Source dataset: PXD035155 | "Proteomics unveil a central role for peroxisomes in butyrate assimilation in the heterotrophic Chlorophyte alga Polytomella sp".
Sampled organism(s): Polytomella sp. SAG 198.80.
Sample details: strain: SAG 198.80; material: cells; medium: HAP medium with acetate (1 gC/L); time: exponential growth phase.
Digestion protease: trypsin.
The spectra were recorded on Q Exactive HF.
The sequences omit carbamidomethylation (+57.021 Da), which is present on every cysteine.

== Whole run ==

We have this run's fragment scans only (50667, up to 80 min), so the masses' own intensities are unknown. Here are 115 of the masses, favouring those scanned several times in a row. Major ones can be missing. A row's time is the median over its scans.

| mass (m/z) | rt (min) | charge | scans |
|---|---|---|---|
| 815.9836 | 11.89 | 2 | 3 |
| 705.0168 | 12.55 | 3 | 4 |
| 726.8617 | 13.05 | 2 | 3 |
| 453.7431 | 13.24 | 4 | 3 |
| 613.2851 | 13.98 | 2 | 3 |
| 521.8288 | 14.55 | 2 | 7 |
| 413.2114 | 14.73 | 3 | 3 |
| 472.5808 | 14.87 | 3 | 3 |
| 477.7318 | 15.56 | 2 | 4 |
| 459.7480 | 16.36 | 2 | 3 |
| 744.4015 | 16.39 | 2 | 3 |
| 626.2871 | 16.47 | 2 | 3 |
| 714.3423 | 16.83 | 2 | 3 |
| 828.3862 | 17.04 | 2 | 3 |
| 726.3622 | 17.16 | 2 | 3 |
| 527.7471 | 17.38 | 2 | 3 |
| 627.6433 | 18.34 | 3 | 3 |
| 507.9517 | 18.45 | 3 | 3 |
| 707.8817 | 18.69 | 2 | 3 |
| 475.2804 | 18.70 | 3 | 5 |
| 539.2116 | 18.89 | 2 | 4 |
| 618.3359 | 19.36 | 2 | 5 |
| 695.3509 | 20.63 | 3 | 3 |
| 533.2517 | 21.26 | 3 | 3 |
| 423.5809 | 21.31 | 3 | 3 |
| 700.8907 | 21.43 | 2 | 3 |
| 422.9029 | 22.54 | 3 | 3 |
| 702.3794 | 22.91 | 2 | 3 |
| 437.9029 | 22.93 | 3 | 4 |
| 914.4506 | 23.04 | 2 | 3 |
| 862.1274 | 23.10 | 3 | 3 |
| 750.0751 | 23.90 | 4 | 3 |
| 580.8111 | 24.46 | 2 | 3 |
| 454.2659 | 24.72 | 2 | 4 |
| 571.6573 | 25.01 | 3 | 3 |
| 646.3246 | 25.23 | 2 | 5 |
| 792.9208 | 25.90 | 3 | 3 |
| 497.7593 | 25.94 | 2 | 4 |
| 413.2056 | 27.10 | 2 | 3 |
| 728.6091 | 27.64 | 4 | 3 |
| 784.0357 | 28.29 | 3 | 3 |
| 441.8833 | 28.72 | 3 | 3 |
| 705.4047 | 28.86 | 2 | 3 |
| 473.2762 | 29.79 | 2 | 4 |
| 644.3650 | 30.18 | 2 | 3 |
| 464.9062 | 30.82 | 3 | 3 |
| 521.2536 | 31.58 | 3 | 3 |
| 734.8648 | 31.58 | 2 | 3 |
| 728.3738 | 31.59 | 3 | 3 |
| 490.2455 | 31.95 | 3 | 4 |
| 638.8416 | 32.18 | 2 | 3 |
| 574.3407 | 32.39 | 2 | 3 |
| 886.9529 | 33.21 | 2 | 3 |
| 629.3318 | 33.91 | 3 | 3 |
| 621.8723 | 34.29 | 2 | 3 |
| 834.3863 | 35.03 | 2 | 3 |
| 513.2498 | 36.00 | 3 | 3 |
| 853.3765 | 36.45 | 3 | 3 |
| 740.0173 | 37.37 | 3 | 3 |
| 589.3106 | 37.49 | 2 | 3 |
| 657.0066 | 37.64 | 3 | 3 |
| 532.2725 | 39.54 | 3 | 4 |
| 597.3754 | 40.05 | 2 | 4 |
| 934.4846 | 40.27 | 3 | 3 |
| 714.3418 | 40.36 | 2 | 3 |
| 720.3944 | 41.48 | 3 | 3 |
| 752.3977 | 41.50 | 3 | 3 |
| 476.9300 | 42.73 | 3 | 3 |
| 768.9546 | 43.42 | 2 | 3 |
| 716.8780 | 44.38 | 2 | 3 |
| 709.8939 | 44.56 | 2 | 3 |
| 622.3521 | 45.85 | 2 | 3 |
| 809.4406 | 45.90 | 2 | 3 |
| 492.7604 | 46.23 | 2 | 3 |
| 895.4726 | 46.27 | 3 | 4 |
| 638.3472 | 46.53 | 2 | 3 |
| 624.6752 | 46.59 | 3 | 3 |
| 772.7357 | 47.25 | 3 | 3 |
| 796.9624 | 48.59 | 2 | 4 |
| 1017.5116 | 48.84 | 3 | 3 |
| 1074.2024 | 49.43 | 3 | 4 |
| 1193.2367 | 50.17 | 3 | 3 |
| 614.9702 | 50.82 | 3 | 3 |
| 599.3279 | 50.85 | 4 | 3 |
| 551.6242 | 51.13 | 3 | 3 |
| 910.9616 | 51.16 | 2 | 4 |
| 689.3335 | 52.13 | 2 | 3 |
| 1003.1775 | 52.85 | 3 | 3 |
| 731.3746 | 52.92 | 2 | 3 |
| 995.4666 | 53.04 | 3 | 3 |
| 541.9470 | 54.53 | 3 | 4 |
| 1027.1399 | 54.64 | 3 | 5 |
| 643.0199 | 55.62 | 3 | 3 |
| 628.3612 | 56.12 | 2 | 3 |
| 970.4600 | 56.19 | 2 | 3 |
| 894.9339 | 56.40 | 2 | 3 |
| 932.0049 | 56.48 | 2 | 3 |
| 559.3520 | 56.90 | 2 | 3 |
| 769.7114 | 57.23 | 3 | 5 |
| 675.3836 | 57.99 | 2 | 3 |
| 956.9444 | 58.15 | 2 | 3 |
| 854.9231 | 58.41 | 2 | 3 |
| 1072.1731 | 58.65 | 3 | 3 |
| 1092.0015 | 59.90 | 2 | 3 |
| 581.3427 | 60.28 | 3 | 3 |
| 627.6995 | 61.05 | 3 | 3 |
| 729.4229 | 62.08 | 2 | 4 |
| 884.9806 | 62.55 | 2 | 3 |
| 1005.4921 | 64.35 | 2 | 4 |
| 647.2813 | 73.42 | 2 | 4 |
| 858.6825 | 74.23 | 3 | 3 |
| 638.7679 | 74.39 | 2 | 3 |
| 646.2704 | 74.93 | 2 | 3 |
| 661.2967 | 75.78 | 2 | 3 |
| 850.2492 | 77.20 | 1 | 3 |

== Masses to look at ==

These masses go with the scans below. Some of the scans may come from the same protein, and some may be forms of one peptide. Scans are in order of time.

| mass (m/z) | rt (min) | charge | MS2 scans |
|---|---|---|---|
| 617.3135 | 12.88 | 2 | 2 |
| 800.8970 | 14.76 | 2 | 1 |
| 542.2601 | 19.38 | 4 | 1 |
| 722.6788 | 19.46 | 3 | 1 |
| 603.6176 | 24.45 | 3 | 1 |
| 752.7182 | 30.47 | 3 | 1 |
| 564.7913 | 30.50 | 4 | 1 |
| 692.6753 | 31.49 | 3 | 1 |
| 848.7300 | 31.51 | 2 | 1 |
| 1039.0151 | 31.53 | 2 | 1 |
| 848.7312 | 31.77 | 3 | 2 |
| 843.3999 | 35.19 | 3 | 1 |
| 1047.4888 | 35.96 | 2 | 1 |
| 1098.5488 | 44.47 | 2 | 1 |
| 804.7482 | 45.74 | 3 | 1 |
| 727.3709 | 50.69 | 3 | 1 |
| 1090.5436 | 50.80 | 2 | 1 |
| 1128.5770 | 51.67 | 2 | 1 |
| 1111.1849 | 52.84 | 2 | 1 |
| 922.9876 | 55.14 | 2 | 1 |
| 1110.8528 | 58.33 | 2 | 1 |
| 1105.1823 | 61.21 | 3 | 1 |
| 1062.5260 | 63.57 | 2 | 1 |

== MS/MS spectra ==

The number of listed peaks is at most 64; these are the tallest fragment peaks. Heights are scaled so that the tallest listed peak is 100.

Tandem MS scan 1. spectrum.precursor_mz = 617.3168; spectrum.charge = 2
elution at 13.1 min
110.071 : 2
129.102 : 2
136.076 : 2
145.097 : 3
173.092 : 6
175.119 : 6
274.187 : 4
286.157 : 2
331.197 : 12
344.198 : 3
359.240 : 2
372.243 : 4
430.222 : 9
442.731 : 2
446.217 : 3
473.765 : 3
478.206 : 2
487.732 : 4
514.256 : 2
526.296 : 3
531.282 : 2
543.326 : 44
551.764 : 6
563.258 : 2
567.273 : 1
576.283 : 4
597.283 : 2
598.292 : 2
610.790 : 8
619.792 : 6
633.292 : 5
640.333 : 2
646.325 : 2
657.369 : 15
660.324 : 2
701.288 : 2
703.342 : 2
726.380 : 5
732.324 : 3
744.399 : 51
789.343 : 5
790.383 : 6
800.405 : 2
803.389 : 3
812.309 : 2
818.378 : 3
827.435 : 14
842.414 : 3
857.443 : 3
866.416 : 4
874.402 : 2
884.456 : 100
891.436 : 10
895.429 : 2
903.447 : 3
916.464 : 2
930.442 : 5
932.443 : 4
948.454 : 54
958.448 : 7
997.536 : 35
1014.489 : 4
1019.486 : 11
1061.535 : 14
Match: TALGM[Oxidation]SNPSALR
Probability: 0.99
Next best: n/a
Source protein: Cell division cycle protein 48 (PPAR00522_LOCUS7391, A0A6U0V8L6, Polytomella parva)
Interpreted peaks: {"884.46": "y9-CH4SO", "948.45": "y9", "744.40": "y7", "543.33": "y5", "997.54": "y10-CH4SO", "657.37": "y6", "1061.54": "y10", "827.44": "y8-CH4SO", "891.44": "y8", "175.12": "y1", "173.09": "b2", "930.44": "y9-H2O", "726.38": "y7-H2O", "145.10": "a2", "446.22": "y8²⁺", "526.30": "y5-NH3", "874.40": "y8-NH3", "359.24": "y3"}

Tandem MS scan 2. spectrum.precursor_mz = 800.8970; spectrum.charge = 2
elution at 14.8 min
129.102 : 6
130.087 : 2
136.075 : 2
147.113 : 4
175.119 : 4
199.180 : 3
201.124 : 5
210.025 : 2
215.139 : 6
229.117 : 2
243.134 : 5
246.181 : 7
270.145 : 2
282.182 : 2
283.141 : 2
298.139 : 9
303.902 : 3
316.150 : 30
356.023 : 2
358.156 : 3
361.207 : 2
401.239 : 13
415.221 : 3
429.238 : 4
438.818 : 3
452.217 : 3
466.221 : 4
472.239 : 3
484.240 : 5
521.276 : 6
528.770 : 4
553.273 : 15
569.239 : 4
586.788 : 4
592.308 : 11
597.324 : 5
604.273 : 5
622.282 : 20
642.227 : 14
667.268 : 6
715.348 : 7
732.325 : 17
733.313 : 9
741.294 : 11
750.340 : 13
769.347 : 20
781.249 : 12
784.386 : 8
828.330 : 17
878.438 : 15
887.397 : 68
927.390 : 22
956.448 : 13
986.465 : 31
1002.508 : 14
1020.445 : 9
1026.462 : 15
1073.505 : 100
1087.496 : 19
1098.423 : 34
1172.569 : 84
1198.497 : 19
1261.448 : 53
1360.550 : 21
Match: LSDIVSVHQCTDVK
Probability: 0.99
Next best: n/a
Source protein: Cell division cycle protein 48 (PPAR00522_LOCUS7391, A0A6U0V8L6, Polytomella parva)
Interpreted peaks: {"1073.51": "y9", "1172.57": "y10", "887.40": "y7", "986.47": "y8", "316.15": "b3", "622.28": "y5", "732.33": "y6-H2O", "750.34": "y6", "401.24": "a4", "733.31": "y6-NH3", "298.14": "b3-H2O", "246.18": "y2", "129.10": "y1-H2O", "604.27": "y5-H2O", "201.12": "b2", "597.32": "b6-H2O", "586.79": "y10²⁺", "147.11": "y1", "429.24": "b4", "415.22": "internal SDIV", "361.21": "y3", "130.09": "y1-NH3", "229.12": "internal DI"}

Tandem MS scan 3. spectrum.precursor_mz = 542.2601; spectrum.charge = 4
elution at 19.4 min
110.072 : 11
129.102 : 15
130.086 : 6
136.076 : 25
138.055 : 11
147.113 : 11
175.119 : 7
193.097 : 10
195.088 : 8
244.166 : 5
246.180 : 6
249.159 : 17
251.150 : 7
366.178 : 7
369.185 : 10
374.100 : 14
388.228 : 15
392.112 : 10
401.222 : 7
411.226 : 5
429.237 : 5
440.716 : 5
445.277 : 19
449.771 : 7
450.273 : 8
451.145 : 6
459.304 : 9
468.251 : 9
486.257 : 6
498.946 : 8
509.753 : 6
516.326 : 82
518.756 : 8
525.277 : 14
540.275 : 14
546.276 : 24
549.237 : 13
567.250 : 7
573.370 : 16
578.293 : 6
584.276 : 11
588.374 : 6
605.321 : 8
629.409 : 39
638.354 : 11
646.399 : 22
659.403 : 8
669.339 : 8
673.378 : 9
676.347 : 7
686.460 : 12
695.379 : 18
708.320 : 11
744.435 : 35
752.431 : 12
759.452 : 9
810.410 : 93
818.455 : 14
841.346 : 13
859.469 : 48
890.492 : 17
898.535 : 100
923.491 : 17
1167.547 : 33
Match: EDEEKLDEVGYDDIGGVRK
Probability: 0.90
Next best: n/a
Source protein: Cell division cycle protein 48 (PPAR00522_LOCUS7391, A0A6U0V8L6, Polytomella parva)
Interpreted peaks: {"516.33": "y5", "859.47": "y8", "629.41": "y6", "744.44": "y7", "136.08": "imm Y", "129.10": "y1-H2O", "540.28": "y10²⁺", "841.35": "b7-H2O", "147.11": "y1", "459.30": "y4", "130.09": "y1-NH3", "451.15": "internal GYDD", "486.26": "internal EKLD"}

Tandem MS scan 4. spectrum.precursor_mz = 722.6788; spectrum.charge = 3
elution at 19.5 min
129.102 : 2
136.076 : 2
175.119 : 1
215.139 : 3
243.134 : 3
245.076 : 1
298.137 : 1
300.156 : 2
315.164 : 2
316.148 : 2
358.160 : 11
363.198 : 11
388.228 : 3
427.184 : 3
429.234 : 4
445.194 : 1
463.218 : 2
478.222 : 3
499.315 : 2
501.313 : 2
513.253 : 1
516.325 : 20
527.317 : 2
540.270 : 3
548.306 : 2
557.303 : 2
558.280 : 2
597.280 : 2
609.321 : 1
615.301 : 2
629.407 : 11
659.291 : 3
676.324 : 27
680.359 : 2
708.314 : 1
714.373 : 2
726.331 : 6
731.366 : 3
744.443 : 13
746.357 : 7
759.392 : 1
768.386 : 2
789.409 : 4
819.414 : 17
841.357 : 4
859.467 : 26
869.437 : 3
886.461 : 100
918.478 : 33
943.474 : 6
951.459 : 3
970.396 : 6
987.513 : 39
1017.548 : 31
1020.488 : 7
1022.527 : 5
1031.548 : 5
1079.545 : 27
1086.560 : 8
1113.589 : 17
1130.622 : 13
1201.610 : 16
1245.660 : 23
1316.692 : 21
The same neutral mass as scan 3, at another charge and at about the same time. Shared peaks include scan 3's y5, y6, y7, y8 and y10²⁺.
Match: EDEEKLDEVGYDDIGGVRK
Probability: 0.90
Next best: n/a
Source protein: Cell division cycle protein 48 (PPAR00522_LOCUS7391, A0A6U0V8L6, Polytomella parva)
Interpreted peaks: {"1079.55": "y10", "859.47": "y8", "516.33": "y5", "744.44": "y7", "629.41": "y6", "358.16": "internal LDE", "726.33": "b6-H2O", "970.40": "b8-H2O", "1022.53": "y9", "841.36": "b7-H2O", "540.27": "y10²⁺", "136.08": "imm Y", "129.10": "y1-H2O", "768.39": "y14²⁺", "245.08": "b2"}

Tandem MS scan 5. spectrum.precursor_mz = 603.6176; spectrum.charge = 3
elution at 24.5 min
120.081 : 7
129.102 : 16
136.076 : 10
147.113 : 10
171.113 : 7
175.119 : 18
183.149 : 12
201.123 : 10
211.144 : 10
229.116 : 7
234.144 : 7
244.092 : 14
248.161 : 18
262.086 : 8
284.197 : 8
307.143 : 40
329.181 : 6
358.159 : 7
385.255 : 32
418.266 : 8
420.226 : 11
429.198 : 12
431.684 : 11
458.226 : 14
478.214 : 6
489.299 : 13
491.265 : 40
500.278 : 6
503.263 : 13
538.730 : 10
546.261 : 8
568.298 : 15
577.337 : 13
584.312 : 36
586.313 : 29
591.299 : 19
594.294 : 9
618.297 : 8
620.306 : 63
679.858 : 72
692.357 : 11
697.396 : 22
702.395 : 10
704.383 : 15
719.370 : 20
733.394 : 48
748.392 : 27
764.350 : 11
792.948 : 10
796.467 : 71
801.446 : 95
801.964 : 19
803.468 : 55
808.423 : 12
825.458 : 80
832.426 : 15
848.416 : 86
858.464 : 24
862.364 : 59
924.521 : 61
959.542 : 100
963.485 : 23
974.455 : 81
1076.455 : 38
Match: NM[Oxidation]KLDEDVDLEAICK
Probability: 0.99
Next best: n/a
Source protein: Cell division cycle protein 48 (PPAR00522_LOCUS7391, A0A6U0V8L6, Polytomella parva)
Interpreted peaks: {"848.42": "y7", "620.31": "y5", "862.36": "b7", "733.39": "y6", "307.14": "y2", "491.27": "y4", "1076.46": "b9", "129.10": "y1-H2O", "503.26": "b4", "429.20": "internal DLEA", "420.23": "y3", "431.68": "b7²⁺", "538.73": "b9²⁺", "147.11": "y1", "618.30": "b5", "262.09": "b2", "358.16": "internal LDE"}

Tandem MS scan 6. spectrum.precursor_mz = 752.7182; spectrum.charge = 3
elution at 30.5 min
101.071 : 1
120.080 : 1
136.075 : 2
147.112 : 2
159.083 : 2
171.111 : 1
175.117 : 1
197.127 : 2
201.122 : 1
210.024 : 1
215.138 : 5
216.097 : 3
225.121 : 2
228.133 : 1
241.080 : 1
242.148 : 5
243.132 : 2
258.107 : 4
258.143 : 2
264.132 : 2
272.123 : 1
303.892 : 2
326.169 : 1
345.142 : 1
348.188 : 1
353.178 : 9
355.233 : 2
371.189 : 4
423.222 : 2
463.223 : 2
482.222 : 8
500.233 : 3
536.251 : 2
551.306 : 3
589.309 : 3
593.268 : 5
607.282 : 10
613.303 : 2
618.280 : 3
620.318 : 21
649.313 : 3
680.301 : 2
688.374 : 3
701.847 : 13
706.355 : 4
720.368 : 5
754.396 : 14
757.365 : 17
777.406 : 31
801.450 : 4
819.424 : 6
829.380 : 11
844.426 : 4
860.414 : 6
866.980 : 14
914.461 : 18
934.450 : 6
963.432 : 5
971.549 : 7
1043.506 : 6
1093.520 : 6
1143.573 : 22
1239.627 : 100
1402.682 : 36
Match: ELQELIQYPVEHPEKFEK
Probability: 0.99
Next best: n/a
Source protein: Cell division cycle protein 48 (PPAR00522_LOCUS7391, A0A6U0V8L6, Polytomella parva)
Interpreted peaks: {"1239.63": "y10", "1402.68": "y11", "777.41": "y6", "620.32": "y10²⁺", "914.46": "y7", "757.37": "y12-NH3²⁺", "701.85": "y11²⁺", "353.18": "b3-H2O", "482.22": "b4-H2O", "1043.51": "y8", "242.15": "internal LQ", "215.14": "a2", "371.19": "b3", "258.11": "internal QE", "500.23": "b4", "225.12": "b2-H2O", "197.13": "internal PV", "243.13": "b2", "423.22": "y3", "147.11": "y1", "355.23": "internal LIQ", "136.08": "imm Y", "258.14": "y2-H2O", "463.22": "internal PVEH", "120.08": "imm F", "326.17": "internal PVE", "101.07": "imm Q"}

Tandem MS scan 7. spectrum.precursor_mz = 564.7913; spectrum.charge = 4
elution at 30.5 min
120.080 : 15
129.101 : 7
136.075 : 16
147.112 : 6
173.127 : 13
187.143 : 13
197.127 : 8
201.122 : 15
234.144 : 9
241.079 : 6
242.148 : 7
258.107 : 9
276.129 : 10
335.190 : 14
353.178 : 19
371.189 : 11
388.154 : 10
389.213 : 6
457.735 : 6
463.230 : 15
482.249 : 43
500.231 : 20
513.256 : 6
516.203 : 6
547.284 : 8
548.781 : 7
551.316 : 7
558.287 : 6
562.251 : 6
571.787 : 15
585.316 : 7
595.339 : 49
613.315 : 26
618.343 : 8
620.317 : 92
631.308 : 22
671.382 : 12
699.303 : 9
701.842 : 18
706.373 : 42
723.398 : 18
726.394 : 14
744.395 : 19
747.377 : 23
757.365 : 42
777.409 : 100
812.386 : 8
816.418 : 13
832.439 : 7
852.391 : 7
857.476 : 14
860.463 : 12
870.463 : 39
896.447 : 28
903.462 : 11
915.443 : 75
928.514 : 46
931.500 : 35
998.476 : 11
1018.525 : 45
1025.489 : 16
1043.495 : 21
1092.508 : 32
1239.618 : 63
Same neutral mass as scan 6, in a different charge state and at about the same time. Shared peaks include scan 6's b3, b4, y1, y6, y8, y10, y10²⁺ and y11²⁺.
Match: ELQELIQYPVEHPEKFEK
Probability: 0.99
Next best: n/a
Source protein: Cell division cycle protein 48 (PPAR00522_LOCUS7391, A0A6U0V8L6, Polytomella parva)
Interpreted peaks: {"777.41": "y6", "620.32": "y10²⁺", "1239.62": "y10", "757.37": "y12-NH3²⁺", "896.45": "y7-H2O", "613.32": "b5", "631.31": "internal PEKFE", "1043.50": "y8", "500.23": "b4", "353.18": "b3-H2O", "701.84": "y11²⁺", "1025.49": "y8-H2O", "136.08": "imm Y", "571.79": "y9²⁺", "463.23": "internal PVEH", "120.08": "imm F", "726.39": "b6", "371.19": "b3", "258.11": "internal QE", "197.13": "internal PV", "551.32": "y4", "585.32": "a5", "242.15": "internal LQ", "129.10": "y1-H2O", "389.21": "y6²⁺", "457.74": "y7²⁺", "513.26": "y8-H2O²⁺", "147.11": "y1"}

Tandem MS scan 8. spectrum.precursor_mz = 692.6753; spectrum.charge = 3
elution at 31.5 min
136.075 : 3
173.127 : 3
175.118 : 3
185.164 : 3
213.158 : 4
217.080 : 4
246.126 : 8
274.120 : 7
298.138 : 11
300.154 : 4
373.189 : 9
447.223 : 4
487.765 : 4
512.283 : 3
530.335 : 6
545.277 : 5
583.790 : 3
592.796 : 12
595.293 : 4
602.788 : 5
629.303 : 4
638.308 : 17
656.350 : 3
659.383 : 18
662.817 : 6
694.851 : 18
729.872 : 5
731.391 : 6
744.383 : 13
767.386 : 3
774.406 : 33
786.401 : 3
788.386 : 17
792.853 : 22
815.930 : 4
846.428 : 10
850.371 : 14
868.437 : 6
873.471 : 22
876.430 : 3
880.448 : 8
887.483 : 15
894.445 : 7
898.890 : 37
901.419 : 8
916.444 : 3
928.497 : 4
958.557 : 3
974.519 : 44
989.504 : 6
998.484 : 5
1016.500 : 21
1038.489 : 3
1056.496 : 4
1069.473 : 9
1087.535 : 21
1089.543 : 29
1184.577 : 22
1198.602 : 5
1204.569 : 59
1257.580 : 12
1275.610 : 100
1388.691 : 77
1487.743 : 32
Match: DTVCIVLADDTVDENKIR
Probability: 0.99
Next best: n/a
Source protein: Cell division cycle protein 48 (PPAR00522_LOCUS7391, A0A6U0V8L6, Polytomella parva)
Interpreted peaks: {"1275.61": "y11", "1388.69": "y12", "1204.57": "y10", "974.52": "y8", "774.41": "y6", "1487.74": "y13", "1089.54": "y9", "873.47": "y7", "694.85": "y12²⁺", "659.38": "y5", "638.31": "y11²⁺", "744.38": "y13²⁺", "298.14": "b3-H2O", "373.19": "internal VCI", "246.13": "internal CI-CO", "274.12": "internal CI", "530.34": "y4", "602.79": "y10²⁺", "545.28": "y9²⁺", "217.08": "b2", "629.30": "y11-H2O²⁺", "213.16": "internal IV", "487.77": "y8²⁺", "300.15": "internal LAD", "185.16": "internal IV-CO", "175.12": "y1"}

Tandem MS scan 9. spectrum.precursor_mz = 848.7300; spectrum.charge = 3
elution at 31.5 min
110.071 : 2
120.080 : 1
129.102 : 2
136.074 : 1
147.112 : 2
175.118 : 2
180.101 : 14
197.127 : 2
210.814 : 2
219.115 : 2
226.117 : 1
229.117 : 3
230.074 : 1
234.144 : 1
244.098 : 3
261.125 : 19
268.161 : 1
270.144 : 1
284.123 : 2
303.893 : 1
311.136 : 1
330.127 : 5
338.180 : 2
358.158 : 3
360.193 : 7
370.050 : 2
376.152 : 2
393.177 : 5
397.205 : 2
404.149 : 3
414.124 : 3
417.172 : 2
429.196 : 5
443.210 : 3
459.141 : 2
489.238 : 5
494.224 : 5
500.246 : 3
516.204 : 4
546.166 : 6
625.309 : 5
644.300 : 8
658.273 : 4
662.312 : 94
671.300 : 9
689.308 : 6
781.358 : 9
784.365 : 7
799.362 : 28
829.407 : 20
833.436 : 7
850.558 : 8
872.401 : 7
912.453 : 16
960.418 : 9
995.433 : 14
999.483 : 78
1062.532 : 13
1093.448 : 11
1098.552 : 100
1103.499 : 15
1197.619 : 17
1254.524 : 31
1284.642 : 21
Match: LM[Oxidation]VEEAINDDNSVVSLHPATMDK
Probability: 0.99
Next best: n/a
Source protein: Cell division cycle protein 48 (PPAR00522_LOCUS7391, A0A6U0V8L6, Polytomella parva)
Interpreted peaks: {"1098.55": "y10", "662.31": "y6", "999.48": "y9", "799.36": "y7", "1284.64": "y12", "261.13": "b2", "1197.62": "y11", "912.45": "y8", "781.36": "y7-H2O", "671.30": "b6-H2O", "644.30": "y6-H2O", "360.19": "b3", "689.31": "b6", "489.24": "b4", "393.18": "y3", "494.22": "y4", "429.20": "internal VEEA", "330.13": "internal EEA", "516.20": "internal PATMD", "229.12": "internal VE", "358.16": "internal VEE", "500.25": "y9²⁺", "443.21": "internal EEAI", "197.13": "b2-CH4SO", "459.14": "internal NDDN", "376.15": "y3-NH3", "129.10": "y1-H2O", "338.18": "internal SLH", "147.11": "y1", "110.07": "imm H", "230.07": "internal ND", "270.14": "internal PAT"}

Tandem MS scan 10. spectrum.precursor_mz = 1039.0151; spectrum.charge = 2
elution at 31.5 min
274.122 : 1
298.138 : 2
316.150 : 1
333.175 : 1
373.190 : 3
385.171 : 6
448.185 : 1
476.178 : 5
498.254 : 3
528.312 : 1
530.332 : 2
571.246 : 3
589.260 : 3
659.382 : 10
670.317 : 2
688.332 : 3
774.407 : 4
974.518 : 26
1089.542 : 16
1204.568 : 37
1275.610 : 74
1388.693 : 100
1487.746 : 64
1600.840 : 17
Match: DTVCIVLADDTVDENKIR picked at isotope +1
Probability: 0.99
Next best: n/a
Source protein: Cell division cycle protein 48 (PPAR00522_LOCUS7391, A0A6U0V8L6, Polytomella parva)
Interpreted peaks: {"1388.69": "y12", "1275.61": "y11", "1487.75": "y13", "1204.57": "y10", "974.52": "y8", "1600.84": "y14", "1089.54": "y9", "659.38": "y5", "476.18": "b4", "774.41": "y6", "589.26": "b5", "373.19": "internal VCI", "688.33": "b6", "571.25": "b5-H2O", "298.14": "b3-H2O", "670.32": "b6-H2O", "530.33": "y4", "274.12": "internal CI", "316.15": "b3", "448.19": "a4"}

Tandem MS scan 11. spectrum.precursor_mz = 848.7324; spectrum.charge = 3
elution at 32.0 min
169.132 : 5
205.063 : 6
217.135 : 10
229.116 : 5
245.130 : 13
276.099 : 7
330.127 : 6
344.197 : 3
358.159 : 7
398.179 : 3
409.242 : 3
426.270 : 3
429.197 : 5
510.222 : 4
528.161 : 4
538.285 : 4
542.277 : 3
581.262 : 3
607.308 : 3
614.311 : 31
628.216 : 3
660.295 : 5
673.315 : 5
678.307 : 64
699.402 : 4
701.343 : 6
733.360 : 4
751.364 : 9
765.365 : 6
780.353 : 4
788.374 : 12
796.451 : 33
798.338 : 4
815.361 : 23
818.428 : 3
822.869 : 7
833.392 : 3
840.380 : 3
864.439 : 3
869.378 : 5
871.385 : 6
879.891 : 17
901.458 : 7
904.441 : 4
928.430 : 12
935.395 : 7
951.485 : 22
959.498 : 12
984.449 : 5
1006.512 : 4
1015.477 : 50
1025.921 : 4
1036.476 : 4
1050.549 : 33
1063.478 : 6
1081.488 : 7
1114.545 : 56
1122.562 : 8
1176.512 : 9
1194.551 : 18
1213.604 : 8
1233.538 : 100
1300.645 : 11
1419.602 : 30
Match: LMVEEAINDDNSVVSLHPATM[Oxidation]DK
Probability: 0.99
Next best: n/a
Source protein: Cell division cycle protein 48 (PPAR00522_LOCUS7391, A0A6U0V8L6, Polytomella parva)
Interpreted peaks: {"678.31": "y6", "1114.55": "y10", "1015.48": "b9", "1050.55": "y10-CH4SO", "614.31": "y6-CH4SO", "815.36": "y7", "951.49": "y9-CH4SO", "879.89": "y16²⁺", "245.13": "b2", "928.43": "y8", "1300.65": "y12", "217.14": "a2", "751.36": "y7-CH4SO", "1213.60": "y11", "358.16": "internal VEE", "822.87": "y15²⁺", "765.37": "y14²⁺", "871.39": "y16-NH3²⁺", "330.13": "internal EEA", "429.20": "internal VEEA", "673.32": "b6", "660.30": "y6-H2O", "1036.48": "y19²⁺", "733.36": "y14-CH4SO²⁺", "510.22": "y4", "798.34": "y7-NH3", "581.26": "y5", "344.20": "b3", "607.31": "y11²⁺"}

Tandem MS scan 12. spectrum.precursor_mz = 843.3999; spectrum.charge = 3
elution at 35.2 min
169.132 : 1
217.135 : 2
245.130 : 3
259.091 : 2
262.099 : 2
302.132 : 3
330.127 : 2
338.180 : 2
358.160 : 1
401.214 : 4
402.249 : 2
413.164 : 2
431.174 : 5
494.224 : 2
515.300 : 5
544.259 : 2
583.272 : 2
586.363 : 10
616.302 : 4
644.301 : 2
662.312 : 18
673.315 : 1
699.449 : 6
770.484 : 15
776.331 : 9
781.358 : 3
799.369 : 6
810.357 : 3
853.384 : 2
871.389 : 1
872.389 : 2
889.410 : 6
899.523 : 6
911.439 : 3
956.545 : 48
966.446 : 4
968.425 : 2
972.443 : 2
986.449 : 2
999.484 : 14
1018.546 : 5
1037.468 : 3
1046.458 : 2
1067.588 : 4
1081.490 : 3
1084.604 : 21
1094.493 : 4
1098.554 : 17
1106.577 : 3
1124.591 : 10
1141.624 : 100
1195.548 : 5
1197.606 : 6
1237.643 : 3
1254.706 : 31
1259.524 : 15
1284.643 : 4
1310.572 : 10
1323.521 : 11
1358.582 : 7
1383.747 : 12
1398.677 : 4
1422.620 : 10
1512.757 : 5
Relative to scan 9, the neutral mass is about 15.99 Da lighter. Recurring here: scan 9's y4, y6, y7, y9, y10, y11 and y12. Moved by the same mass: scan 9's b2 to 245.13, b6 to 673.32.
Match: LMVEEAINDDNSVVSLHPATMDK
Probability: 0.90
Next best: n/a
Source protein: Cell division cycle protein 48 (PPAR00522_LOCUS7391, A0A6U0V8L6, Polytomella parva)
Interpreted peaks: {"662.31": "y6", "1098.55": "y10", "999.48": "y9", "1197.61": "y11", "799.37": "y7", "1284.64": "y12", "1398.68": "y13", "245.13": "b2", "781.36": "y7-H2O", "217.14": "a2", "494.22": "y4", "644.30": "y6-H2O", "673.32": "b6"}

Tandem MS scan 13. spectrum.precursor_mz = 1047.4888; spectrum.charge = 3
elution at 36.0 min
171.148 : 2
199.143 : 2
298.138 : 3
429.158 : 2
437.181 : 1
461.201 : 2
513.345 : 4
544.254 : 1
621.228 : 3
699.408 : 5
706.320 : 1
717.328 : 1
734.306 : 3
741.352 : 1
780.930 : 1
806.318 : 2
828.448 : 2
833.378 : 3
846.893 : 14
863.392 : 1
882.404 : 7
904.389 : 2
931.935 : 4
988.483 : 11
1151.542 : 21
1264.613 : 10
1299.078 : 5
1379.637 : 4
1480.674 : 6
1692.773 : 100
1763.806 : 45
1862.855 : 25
Match: VVETDPAEYCIVAPDTDIYCEGEPIKR picked at isotope +1
Probability: 0.90
Next best: n/a
Source protein: Cell division cycle protein 48 (PPAR00522_LOCUS7391, A0A6U0V8L6, Polytomella parva)
Interpreted peaks: {"1692.77": "y14", "1763.81": "y15", "1862.86": "y16", "1151.54": "y9", "846.89": "y14²⁺", "988.48": "y8", "1264.61": "y10", "882.40": "y15²⁺", "1480.67": "y12", "699.41": "y6", "1379.64": "y11", "513.35": "y4", "931.94": "y16²⁺", "621.23": "internal PAEYC", "734.31": "internal PAEYCI", "298.14": "internal PAE", "461.20": "internal PAEY", "828.45": "y7", "171.15": "a2", "429.16": "internal PDTD", "199.14": "b2", "437.18": "internal YCI", "544.25": "b5"}

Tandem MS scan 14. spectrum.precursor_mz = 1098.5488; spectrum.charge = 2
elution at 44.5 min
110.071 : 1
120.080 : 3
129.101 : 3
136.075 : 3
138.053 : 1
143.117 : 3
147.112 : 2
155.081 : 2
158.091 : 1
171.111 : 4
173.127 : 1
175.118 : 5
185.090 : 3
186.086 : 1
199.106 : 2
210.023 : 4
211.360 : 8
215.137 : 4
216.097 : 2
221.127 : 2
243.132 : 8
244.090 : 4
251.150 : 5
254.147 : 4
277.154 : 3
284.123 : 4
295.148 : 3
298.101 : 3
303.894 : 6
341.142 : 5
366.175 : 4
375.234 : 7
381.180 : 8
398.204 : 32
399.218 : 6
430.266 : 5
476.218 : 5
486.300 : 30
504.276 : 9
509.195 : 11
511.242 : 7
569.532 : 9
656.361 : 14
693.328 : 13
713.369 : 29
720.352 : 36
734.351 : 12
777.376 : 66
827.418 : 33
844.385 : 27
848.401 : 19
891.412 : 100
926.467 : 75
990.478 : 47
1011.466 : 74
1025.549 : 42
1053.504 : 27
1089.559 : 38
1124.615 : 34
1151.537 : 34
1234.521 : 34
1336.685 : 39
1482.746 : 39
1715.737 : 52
Match: AVANETGAFFVVVNGPEIM[Oxidation]SK
Probability: 0.90
Next best: n/a
Source protein: Cell division cycle protein 48 (PPAR00522_LOCUS7391, A0A6U0V8L6, Polytomella parva)
Interpreted peaks: {"891.41": "y8", "777.38": "y7", "990.48": "y9", "1025.55": "y10-CH4SO", "1482.75": "y13", "1089.56": "y10", "720.35": "y6", "1124.62": "y11-CH4SO", "827.42": "y8-CH4SO", "844.39": "b9-NH3", "381.18": "y3", "430.27": "y4-CH4SO", "171.11": "b2", "284.12": "internal GPE", "366.18": "internal AFF", "120.08": "imm F", "129.10": "y1-H2O", "143.12": "a2", "147.11": "y1"}

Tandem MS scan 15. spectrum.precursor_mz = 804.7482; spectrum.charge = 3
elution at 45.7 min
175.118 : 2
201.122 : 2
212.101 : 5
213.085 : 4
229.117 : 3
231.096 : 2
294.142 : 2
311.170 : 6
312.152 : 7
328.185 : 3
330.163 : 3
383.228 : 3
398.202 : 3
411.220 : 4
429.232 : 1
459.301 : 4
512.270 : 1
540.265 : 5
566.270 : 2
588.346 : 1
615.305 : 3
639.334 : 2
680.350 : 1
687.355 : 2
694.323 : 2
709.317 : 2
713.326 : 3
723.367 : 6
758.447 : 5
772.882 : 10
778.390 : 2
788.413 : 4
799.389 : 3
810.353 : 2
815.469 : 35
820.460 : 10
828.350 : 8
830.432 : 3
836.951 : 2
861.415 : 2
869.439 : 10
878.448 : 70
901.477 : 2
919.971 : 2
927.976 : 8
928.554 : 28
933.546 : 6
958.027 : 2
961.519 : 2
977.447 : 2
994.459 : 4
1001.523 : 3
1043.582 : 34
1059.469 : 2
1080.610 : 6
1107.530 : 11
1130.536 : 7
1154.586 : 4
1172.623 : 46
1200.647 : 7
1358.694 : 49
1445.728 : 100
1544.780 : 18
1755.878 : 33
Match: ETVVEVPNVSWEDIGGLEGVKR
Probability: 0.99
Next best: n/a
Source protein: Cell division cycle protein 48 (PPAR00522_LOCUS7391, A0A6U0V8L6, Polytomella parva)
Interpreted peaks: {"1445.73": "y13", "878.45": "y16²⁺", "1358.69": "y12", "1172.62": "y11", "815.47": "y8", "1043.58": "y10", "1755.88": "y16", "928.55": "y9", "1544.78": "y14", "869.44": "y16-H2O²⁺", "927.98": "y17²⁺", "312.15": "b3-H2O", "311.17": "internal VPN", "723.37": "y13²⁺", "758.45": "y7", "212.10": "internal PN", "540.27": "b5-H2O", "459.30": "y4", "411.22": "b4-H2O", "213.09": "b2-H2O", "229.12": "internal VE", "330.16": "b3", "398.20": "internal PNVS", "328.19": "internal VVE", "201.12": "internal TV", "231.10": "b2", "639.33": "b6-H2O", "175.12": "y1", "429.23": "b4", "588.35": "y5"}

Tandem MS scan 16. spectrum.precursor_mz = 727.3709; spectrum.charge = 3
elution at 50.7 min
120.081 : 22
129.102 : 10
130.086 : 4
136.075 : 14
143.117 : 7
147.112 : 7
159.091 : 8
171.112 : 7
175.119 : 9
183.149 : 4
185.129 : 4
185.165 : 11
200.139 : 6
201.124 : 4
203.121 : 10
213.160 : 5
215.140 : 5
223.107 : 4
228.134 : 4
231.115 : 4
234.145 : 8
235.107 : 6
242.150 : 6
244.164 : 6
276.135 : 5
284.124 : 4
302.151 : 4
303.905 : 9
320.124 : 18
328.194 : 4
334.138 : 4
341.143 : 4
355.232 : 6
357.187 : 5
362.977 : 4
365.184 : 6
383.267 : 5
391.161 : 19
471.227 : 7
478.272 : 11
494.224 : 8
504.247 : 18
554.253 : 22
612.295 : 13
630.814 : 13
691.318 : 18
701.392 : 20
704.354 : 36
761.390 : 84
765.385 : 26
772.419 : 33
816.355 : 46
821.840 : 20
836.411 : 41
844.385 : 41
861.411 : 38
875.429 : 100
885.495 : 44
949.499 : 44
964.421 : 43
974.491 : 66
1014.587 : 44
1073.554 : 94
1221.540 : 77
Against scan 14, the neutral mass is about 15.99 Da lighter. Shared peaks include scan 14's b2 and y1. Moved by the same mass: that scan's y3 to 365.18, y6 to 704.35, y7 to 761.39, y8 to 875.43, y9 to 974.49.
Match: AVANETGAFFVVVNGPEIMSK
Probability: 0.99
Next best: n/a
Source protein: Cell division cycle protein 48 (PPAR00522_LOCUS7391, A0A6U0V8L6, Polytomella parva)
Interpreted peaks: {"875.43": "y8", "1073.55": "y10", "761.39": "y7", "974.49": "y9", "844.39": "b9-NH3", "861.41": "b9", "704.35": "y6", "120.08": "imm F", "478.27": "y4", "129.10": "y1-H2O", "234.15": "y2", "143.12": "a2", "147.11": "y1", "471.23": "internal PEIM", "171.11": "b2", "365.18": "y3", "242.15": "b3", "276.14": "internal GAF", "284.12": "internal GPE", "130.09": "y1-NH3"}

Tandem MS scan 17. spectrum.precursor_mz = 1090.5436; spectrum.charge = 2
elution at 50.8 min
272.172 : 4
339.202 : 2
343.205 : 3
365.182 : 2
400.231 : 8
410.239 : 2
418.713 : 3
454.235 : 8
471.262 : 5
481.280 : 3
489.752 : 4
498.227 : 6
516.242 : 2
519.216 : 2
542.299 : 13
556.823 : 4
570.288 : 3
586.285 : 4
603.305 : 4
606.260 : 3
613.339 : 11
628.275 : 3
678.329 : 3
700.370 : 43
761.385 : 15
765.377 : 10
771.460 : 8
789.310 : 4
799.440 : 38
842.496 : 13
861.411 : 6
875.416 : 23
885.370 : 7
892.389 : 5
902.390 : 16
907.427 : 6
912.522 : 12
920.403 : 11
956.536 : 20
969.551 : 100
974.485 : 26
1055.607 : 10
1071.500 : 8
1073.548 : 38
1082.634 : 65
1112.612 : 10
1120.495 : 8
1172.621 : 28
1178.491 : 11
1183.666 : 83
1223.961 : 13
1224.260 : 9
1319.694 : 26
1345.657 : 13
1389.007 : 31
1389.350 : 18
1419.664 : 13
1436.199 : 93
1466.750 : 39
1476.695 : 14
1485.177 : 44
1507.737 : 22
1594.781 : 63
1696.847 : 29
Same neutral mass as scan 16, at another charge and at about the same time. Shared peaks include that scan's b9, y3, y7, y8, y9 and y10.
Match: AVANETGAFFVVVNGPEIMSK
Probability: 0.90
Next best: n/a
Source protein: Cell division cycle protein 48 (PPAR00522_LOCUS7391, A0A6U0V8L6, Polytomella parva)
Interpreted peaks: {"1466.75": "y13", "1073.55": "y10", "1172.62": "y11", "974.49": "y9", "1319.69": "y12", "875.42": "y8", "761.39": "y7", "861.41": "b9", "586.29": "b6", "365.18": "y3"}

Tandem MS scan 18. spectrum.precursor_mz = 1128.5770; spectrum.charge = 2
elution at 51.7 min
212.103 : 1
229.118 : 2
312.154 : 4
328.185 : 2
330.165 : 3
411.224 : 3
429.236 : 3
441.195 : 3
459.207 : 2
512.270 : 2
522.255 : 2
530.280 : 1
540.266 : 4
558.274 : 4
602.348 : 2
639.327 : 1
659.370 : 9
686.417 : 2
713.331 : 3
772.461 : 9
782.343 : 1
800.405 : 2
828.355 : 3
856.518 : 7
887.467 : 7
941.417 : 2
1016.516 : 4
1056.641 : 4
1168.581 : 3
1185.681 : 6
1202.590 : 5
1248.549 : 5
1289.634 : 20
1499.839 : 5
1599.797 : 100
Relative to scan 15, the neutral mass is about 156.08 Da lighter. The peaks in common include scan 15's b3 and b4. Shifted by that mass: scan 15's y8 to 659.37 (y7 here), y9 to 772.46 (y8 here), y11 to 1016.52 (y10 here), y12 to 1202.59 (y11 here), y13 to 1289.63 (y12 here).
Match: ETVVEVPNVSWEDIGGLEGVK
Probability: 0.99
Next best: n/a
Source protein: Cell division cycle protein 48 (PPAR00522_LOCUS7391, A0A6U0V8L6, Polytomella parva)
Interpreted peaks: {"1599.80": "y15", "1289.63": "y12", "772.46": "y8", "659.37": "y7", "887.47": "y9", "1202.59": "y11", "558.27": "b5", "1016.52": "y10", "540.27": "b5-H2O", "312.15": "b3-H2O", "411.22": "b4-H2O", "429.24": "b4", "330.17": "b3", "328.19": "internal VVE", "800.41": "y15²⁺", "602.35": "y6", "229.12": "internal VE", "639.33": "b6-H2O", "530.28": "a5", "212.10": "internal PN"}

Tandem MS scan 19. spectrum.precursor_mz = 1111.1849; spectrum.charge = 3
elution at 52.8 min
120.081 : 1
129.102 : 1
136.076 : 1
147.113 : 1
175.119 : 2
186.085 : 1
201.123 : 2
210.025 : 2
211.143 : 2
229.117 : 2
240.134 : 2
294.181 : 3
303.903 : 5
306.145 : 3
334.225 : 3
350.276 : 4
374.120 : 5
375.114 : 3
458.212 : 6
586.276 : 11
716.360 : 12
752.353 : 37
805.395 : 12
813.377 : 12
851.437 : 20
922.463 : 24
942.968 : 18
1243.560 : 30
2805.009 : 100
Match: EKMDVIDLEDEEIDAEVLSSM[Oxidation]AVTQDNFK picked at isotope +2
Probability: 0.90
Next best: n/a
Source protein: Cell division cycle protein 48 (PPAR00522_LOCUS7391, A0A6U0V8L6, Polytomella parva)
Interpreted peaks: {"752.35": "y6", "1243.56": "y11", "922.46": "y8", "851.44": "y7", "716.36": "b6", "813.38": "b7-H2O", "374.12": "internal EDE", "294.18": "y2", "240.13": "b2-H2O", "229.12": "internal ID", "201.12": "internal LS", "129.10": "y1-H2O", "147.11": "y1", "120.08": "imm F"}

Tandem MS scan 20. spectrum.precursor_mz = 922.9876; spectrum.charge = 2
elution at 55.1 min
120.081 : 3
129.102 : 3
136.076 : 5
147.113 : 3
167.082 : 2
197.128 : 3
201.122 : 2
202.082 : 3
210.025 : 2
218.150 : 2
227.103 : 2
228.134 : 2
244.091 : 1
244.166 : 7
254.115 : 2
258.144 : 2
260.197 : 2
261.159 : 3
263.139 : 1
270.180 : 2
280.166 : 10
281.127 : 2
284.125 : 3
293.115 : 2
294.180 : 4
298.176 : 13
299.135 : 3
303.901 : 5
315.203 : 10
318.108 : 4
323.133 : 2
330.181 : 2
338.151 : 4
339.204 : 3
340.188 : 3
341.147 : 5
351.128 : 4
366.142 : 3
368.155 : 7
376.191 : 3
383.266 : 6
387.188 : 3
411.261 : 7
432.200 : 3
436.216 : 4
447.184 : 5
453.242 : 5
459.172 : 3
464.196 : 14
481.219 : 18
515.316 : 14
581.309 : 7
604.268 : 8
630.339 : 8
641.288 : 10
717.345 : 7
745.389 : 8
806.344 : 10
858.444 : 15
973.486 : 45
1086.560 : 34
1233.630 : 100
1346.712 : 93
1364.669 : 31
Match: NSPSIIFIDEVDSIAPK
Probability: 0.99
Next best: n/a
Source protein: Cell division cycle protein 48 (PPAR00522_LOCUS7391, A0A6U0V8L6, Polytomella parva)
Interpreted peaks: {"1233.63": "y11", "1346.71": "y12", "973.49": "y9", "1086.56": "y10", "858.44": "y8", "515.32": "y5", "298.18": "y3-NH3", "315.20": "y3", "630.34": "y6", "244.17": "y2", "411.26": "y4-NH3", "368.16": "b4-H2O", "459.17": "internal DEVD", "202.08": "b2", "299.14": "b3", "261.16": "internal IF", "387.19": "internal DSIA", "120.08": "imm F", "147.11": "y1", "129.10": "y1-H2O", "201.12": "internal SI", "281.13": "b3-H2O"}

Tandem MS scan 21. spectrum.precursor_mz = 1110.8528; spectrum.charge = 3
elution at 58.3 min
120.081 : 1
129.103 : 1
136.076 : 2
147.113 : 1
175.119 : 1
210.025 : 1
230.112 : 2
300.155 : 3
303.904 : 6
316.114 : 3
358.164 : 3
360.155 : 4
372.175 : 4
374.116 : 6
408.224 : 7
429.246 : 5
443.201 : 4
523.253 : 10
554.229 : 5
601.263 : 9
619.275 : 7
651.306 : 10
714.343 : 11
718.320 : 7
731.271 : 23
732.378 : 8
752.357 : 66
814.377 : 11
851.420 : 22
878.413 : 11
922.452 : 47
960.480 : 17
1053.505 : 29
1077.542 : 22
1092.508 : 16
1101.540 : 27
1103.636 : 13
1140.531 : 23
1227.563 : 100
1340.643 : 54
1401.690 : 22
Match: EKM[Oxidation]DVIDLEDEEIDAEVLSSMAVTQDNFK picked at isotope +1
Probability: 0.90
Next best: n/a
Source protein: Cell division cycle protein 48 (PPAR00522_LOCUS7391, A0A6U0V8L6, Polytomella parva)
Interpreted peaks: {"1227.56": "y11", "752.36": "y6", "1340.64": "y12", "922.45": "y8", "1053.51": "y9", "1140.53": "y10", "851.42": "y7", "960.48": "b8", "714.34": "b6-H2O", "523.25": "y4", "651.31": "y5", "601.26": "b5-H2O", "408.22": "y3", "619.28": "b5", "374.12": "internal EDE", "372.18": "internal EEI", "300.16": "internal IDA", "316.11": "internal DAE", "358.16": "b6-NH3²⁺", "230.11": "internal TQ", "120.08": "imm F", "147.11": "y1", "129.10": "y1-H2O"}

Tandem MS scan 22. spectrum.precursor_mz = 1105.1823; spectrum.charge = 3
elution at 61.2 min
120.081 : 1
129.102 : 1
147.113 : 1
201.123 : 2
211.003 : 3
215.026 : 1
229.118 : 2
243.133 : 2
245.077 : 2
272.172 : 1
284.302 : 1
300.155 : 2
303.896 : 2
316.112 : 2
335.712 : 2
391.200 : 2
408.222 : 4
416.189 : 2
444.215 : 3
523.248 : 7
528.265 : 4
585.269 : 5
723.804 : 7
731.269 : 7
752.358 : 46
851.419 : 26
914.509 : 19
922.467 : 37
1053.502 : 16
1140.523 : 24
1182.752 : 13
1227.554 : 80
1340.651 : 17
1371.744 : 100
Match: EKMDVIDLEDEEIDAEVLSSMAVTQDNFK
Probability: 0.90
Next best: n/a
Source protein: Cell division cycle protein 48 (PPAR00522_LOCUS7391, A0A6U0V8L6, Polytomella parva)
Interpreted peaks: {"1227.55": "y11", "752.36": "y6", "922.47": "y8", "851.42": "y7", "1140.52": "y10", "1340.65": "y12", "1053.50": "y9", "523.25": "y4", "585.27": "b5-H2O", "408.22": "y3", "528.27": "b9-H2O²⁺", "391.20": "y3-NH3", "245.08": "internal ED", "300.16": "internal IDA", "316.11": "internal DAE", "243.13": "internal LE", "201.12": "internal LS", "229.12": "internal ID", "129.10": "y1-H2O", "120.08": "imm F", "147.11": "y1"}

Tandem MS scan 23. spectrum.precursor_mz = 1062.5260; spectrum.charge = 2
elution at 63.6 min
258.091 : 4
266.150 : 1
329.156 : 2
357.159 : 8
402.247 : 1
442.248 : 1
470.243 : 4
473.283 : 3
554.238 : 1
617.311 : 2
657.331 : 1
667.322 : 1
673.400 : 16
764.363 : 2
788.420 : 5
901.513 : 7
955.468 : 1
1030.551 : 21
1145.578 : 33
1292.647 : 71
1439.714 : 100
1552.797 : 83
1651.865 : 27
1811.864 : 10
Match: GSAPCVLFFDELDSIAVQR
Probability: 0.99
Next best: n/a
Source protein: Cell division cycle protein 48 (PPAR00522_LOCUS7391, A0A6U0V8L6, Polytomella parva)
Interpreted peaks: {"1439.71": "y12", "1552.80": "y13", "1292.65": "y11", "1145.58": "y10", "1651.87": "y14", "1030.55": "y9", "673.40": "y6", "357.16": "internal PCV", "901.51": "y8", "788.42": "y7", "258.09": "internal PC", "470.24": "internal PCVL", "473.28": "y4", "617.31": "internal PCVLF", "554.24": "b6-H2O", "402.25": "y3", "667.32": "b7-H2O"}

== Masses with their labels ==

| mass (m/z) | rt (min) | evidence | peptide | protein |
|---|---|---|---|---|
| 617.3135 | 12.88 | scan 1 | TALGM[Oxidation]SNPSALR | Cell division cycle protein 48 (A0A6U0V8L6) |
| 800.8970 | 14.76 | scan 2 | LSDIVSVHQCTDVK | Cell division cycle protein 48 (A0A6U0V8L6) |
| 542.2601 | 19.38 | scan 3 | EDEEKLDEVGYDDIGGVRK | Cell division cycle protein 48 (A0A6U0V8L6) |
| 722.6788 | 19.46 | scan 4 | EDEEKLDEVGYDDIGGVRK | Cell division cycle protein 48 (A0A6U0V8L6) |
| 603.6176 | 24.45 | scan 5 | NM[Oxidation]KLDEDVDLEAICK | Cell division cycle protein 48 (A0A6U0V8L6) |
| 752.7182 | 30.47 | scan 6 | ELQELIQYPVEHPEKFEK | Cell division cycle protein 48 (A0A6U0V8L6) |
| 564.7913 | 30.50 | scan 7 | ELQELIQYPVEHPEKFEK | Cell division cycle protein 48 (A0A6U0V8L6) |
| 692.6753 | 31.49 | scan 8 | DTVCIVLADDTVDENKIR | Cell division cycle protein 48 (A0A6U0V8L6) |
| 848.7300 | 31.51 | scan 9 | LM[Oxidation]VEEAINDDNSVVSLHPATMDK | Cell division cycle protein 48 (A0A6U0V8L6) |
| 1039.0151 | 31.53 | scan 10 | DTVCIVLADDTVDENKIR picked at isotope +1 | Cell division cycle protein 48 (A0A6U0V8L6) |
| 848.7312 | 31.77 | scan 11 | LMVEEAINDDNSVVSLHPATM[Oxidation]DK | Cell division cycle protein 48 (A0A6U0V8L6) |
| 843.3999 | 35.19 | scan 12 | LMVEEAINDDNSVVSLHPATMDK | Cell division cycle protein 48 (A0A6U0V8L6) |
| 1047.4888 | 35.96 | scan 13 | VVETDPAEYCIVAPDTDIYCEGEPIKR picked at isotope +1 | Cell division cycle protein 48 (A0A6U0V8L6) |
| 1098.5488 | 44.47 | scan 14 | AVANETGAFFVVVNGPEIM[Oxidation]SK | Cell division cycle protein 48 (A0A6U0V8L6) |
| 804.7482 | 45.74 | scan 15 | ETVVEVPNVSWEDIGGLEGVKR | Cell division cycle protein 48 (A0A6U0V8L6) |
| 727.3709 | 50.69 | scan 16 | AVANETGAFFVVVNGPEIMSK | Cell division cycle protein 48 (A0A6U0V8L6) |
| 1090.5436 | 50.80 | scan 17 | AVANETGAFFVVVNGPEIMSK | Cell division cycle protein 48 (A0A6U0V8L6) |
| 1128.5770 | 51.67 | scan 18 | ETVVEVPNVSWEDIGGLEGVK | Cell division cycle protein 48 (A0A6U0V8L6) |
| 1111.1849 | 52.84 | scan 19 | EKMDVIDLEDEEIDAEVLSSM[Oxidation]AVTQDNFK picked at isotope +2 | Cell division cycle protein 48 (A0A6U0V8L6) |
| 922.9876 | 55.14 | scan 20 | NSPSIIFIDEVDSIAPK | Cell division cycle protein 48 (A0A6U0V8L6) |
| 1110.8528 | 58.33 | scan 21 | EKM[Oxidation]DVIDLEDEEIDAEVLSSMAVTQDNFK picked at isotope +1 | Cell division cycle protein 48 (A0A6U0V8L6) |
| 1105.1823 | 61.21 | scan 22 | EKMDVIDLEDEEIDAEVLSSMAVTQDNFK | Cell division cycle protein 48 (A0A6U0V8L6) |
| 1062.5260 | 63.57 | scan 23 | GSAPCVLFFDELDSIAVQR | Cell division cycle protein 48 (A0A6U0V8L6) |

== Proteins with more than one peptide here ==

- Scans 1, 2, 3, 4, 5, 6, 7, 8, 9, 10, 11, 12, 13, 14, 15, 16, 17, 18, 19, 20, 21, 22 and 23: 14 peptides of Cell division cycle protein 48 (PPAR00522_LOCUS7391, A0A6U0V8L6, Polytomella parva). These scans cover residues 29-51, 69-86, 99-112, 168-213, 259-279, 298-314, 389-403, 427-507 and 570-588 of its 827 residues.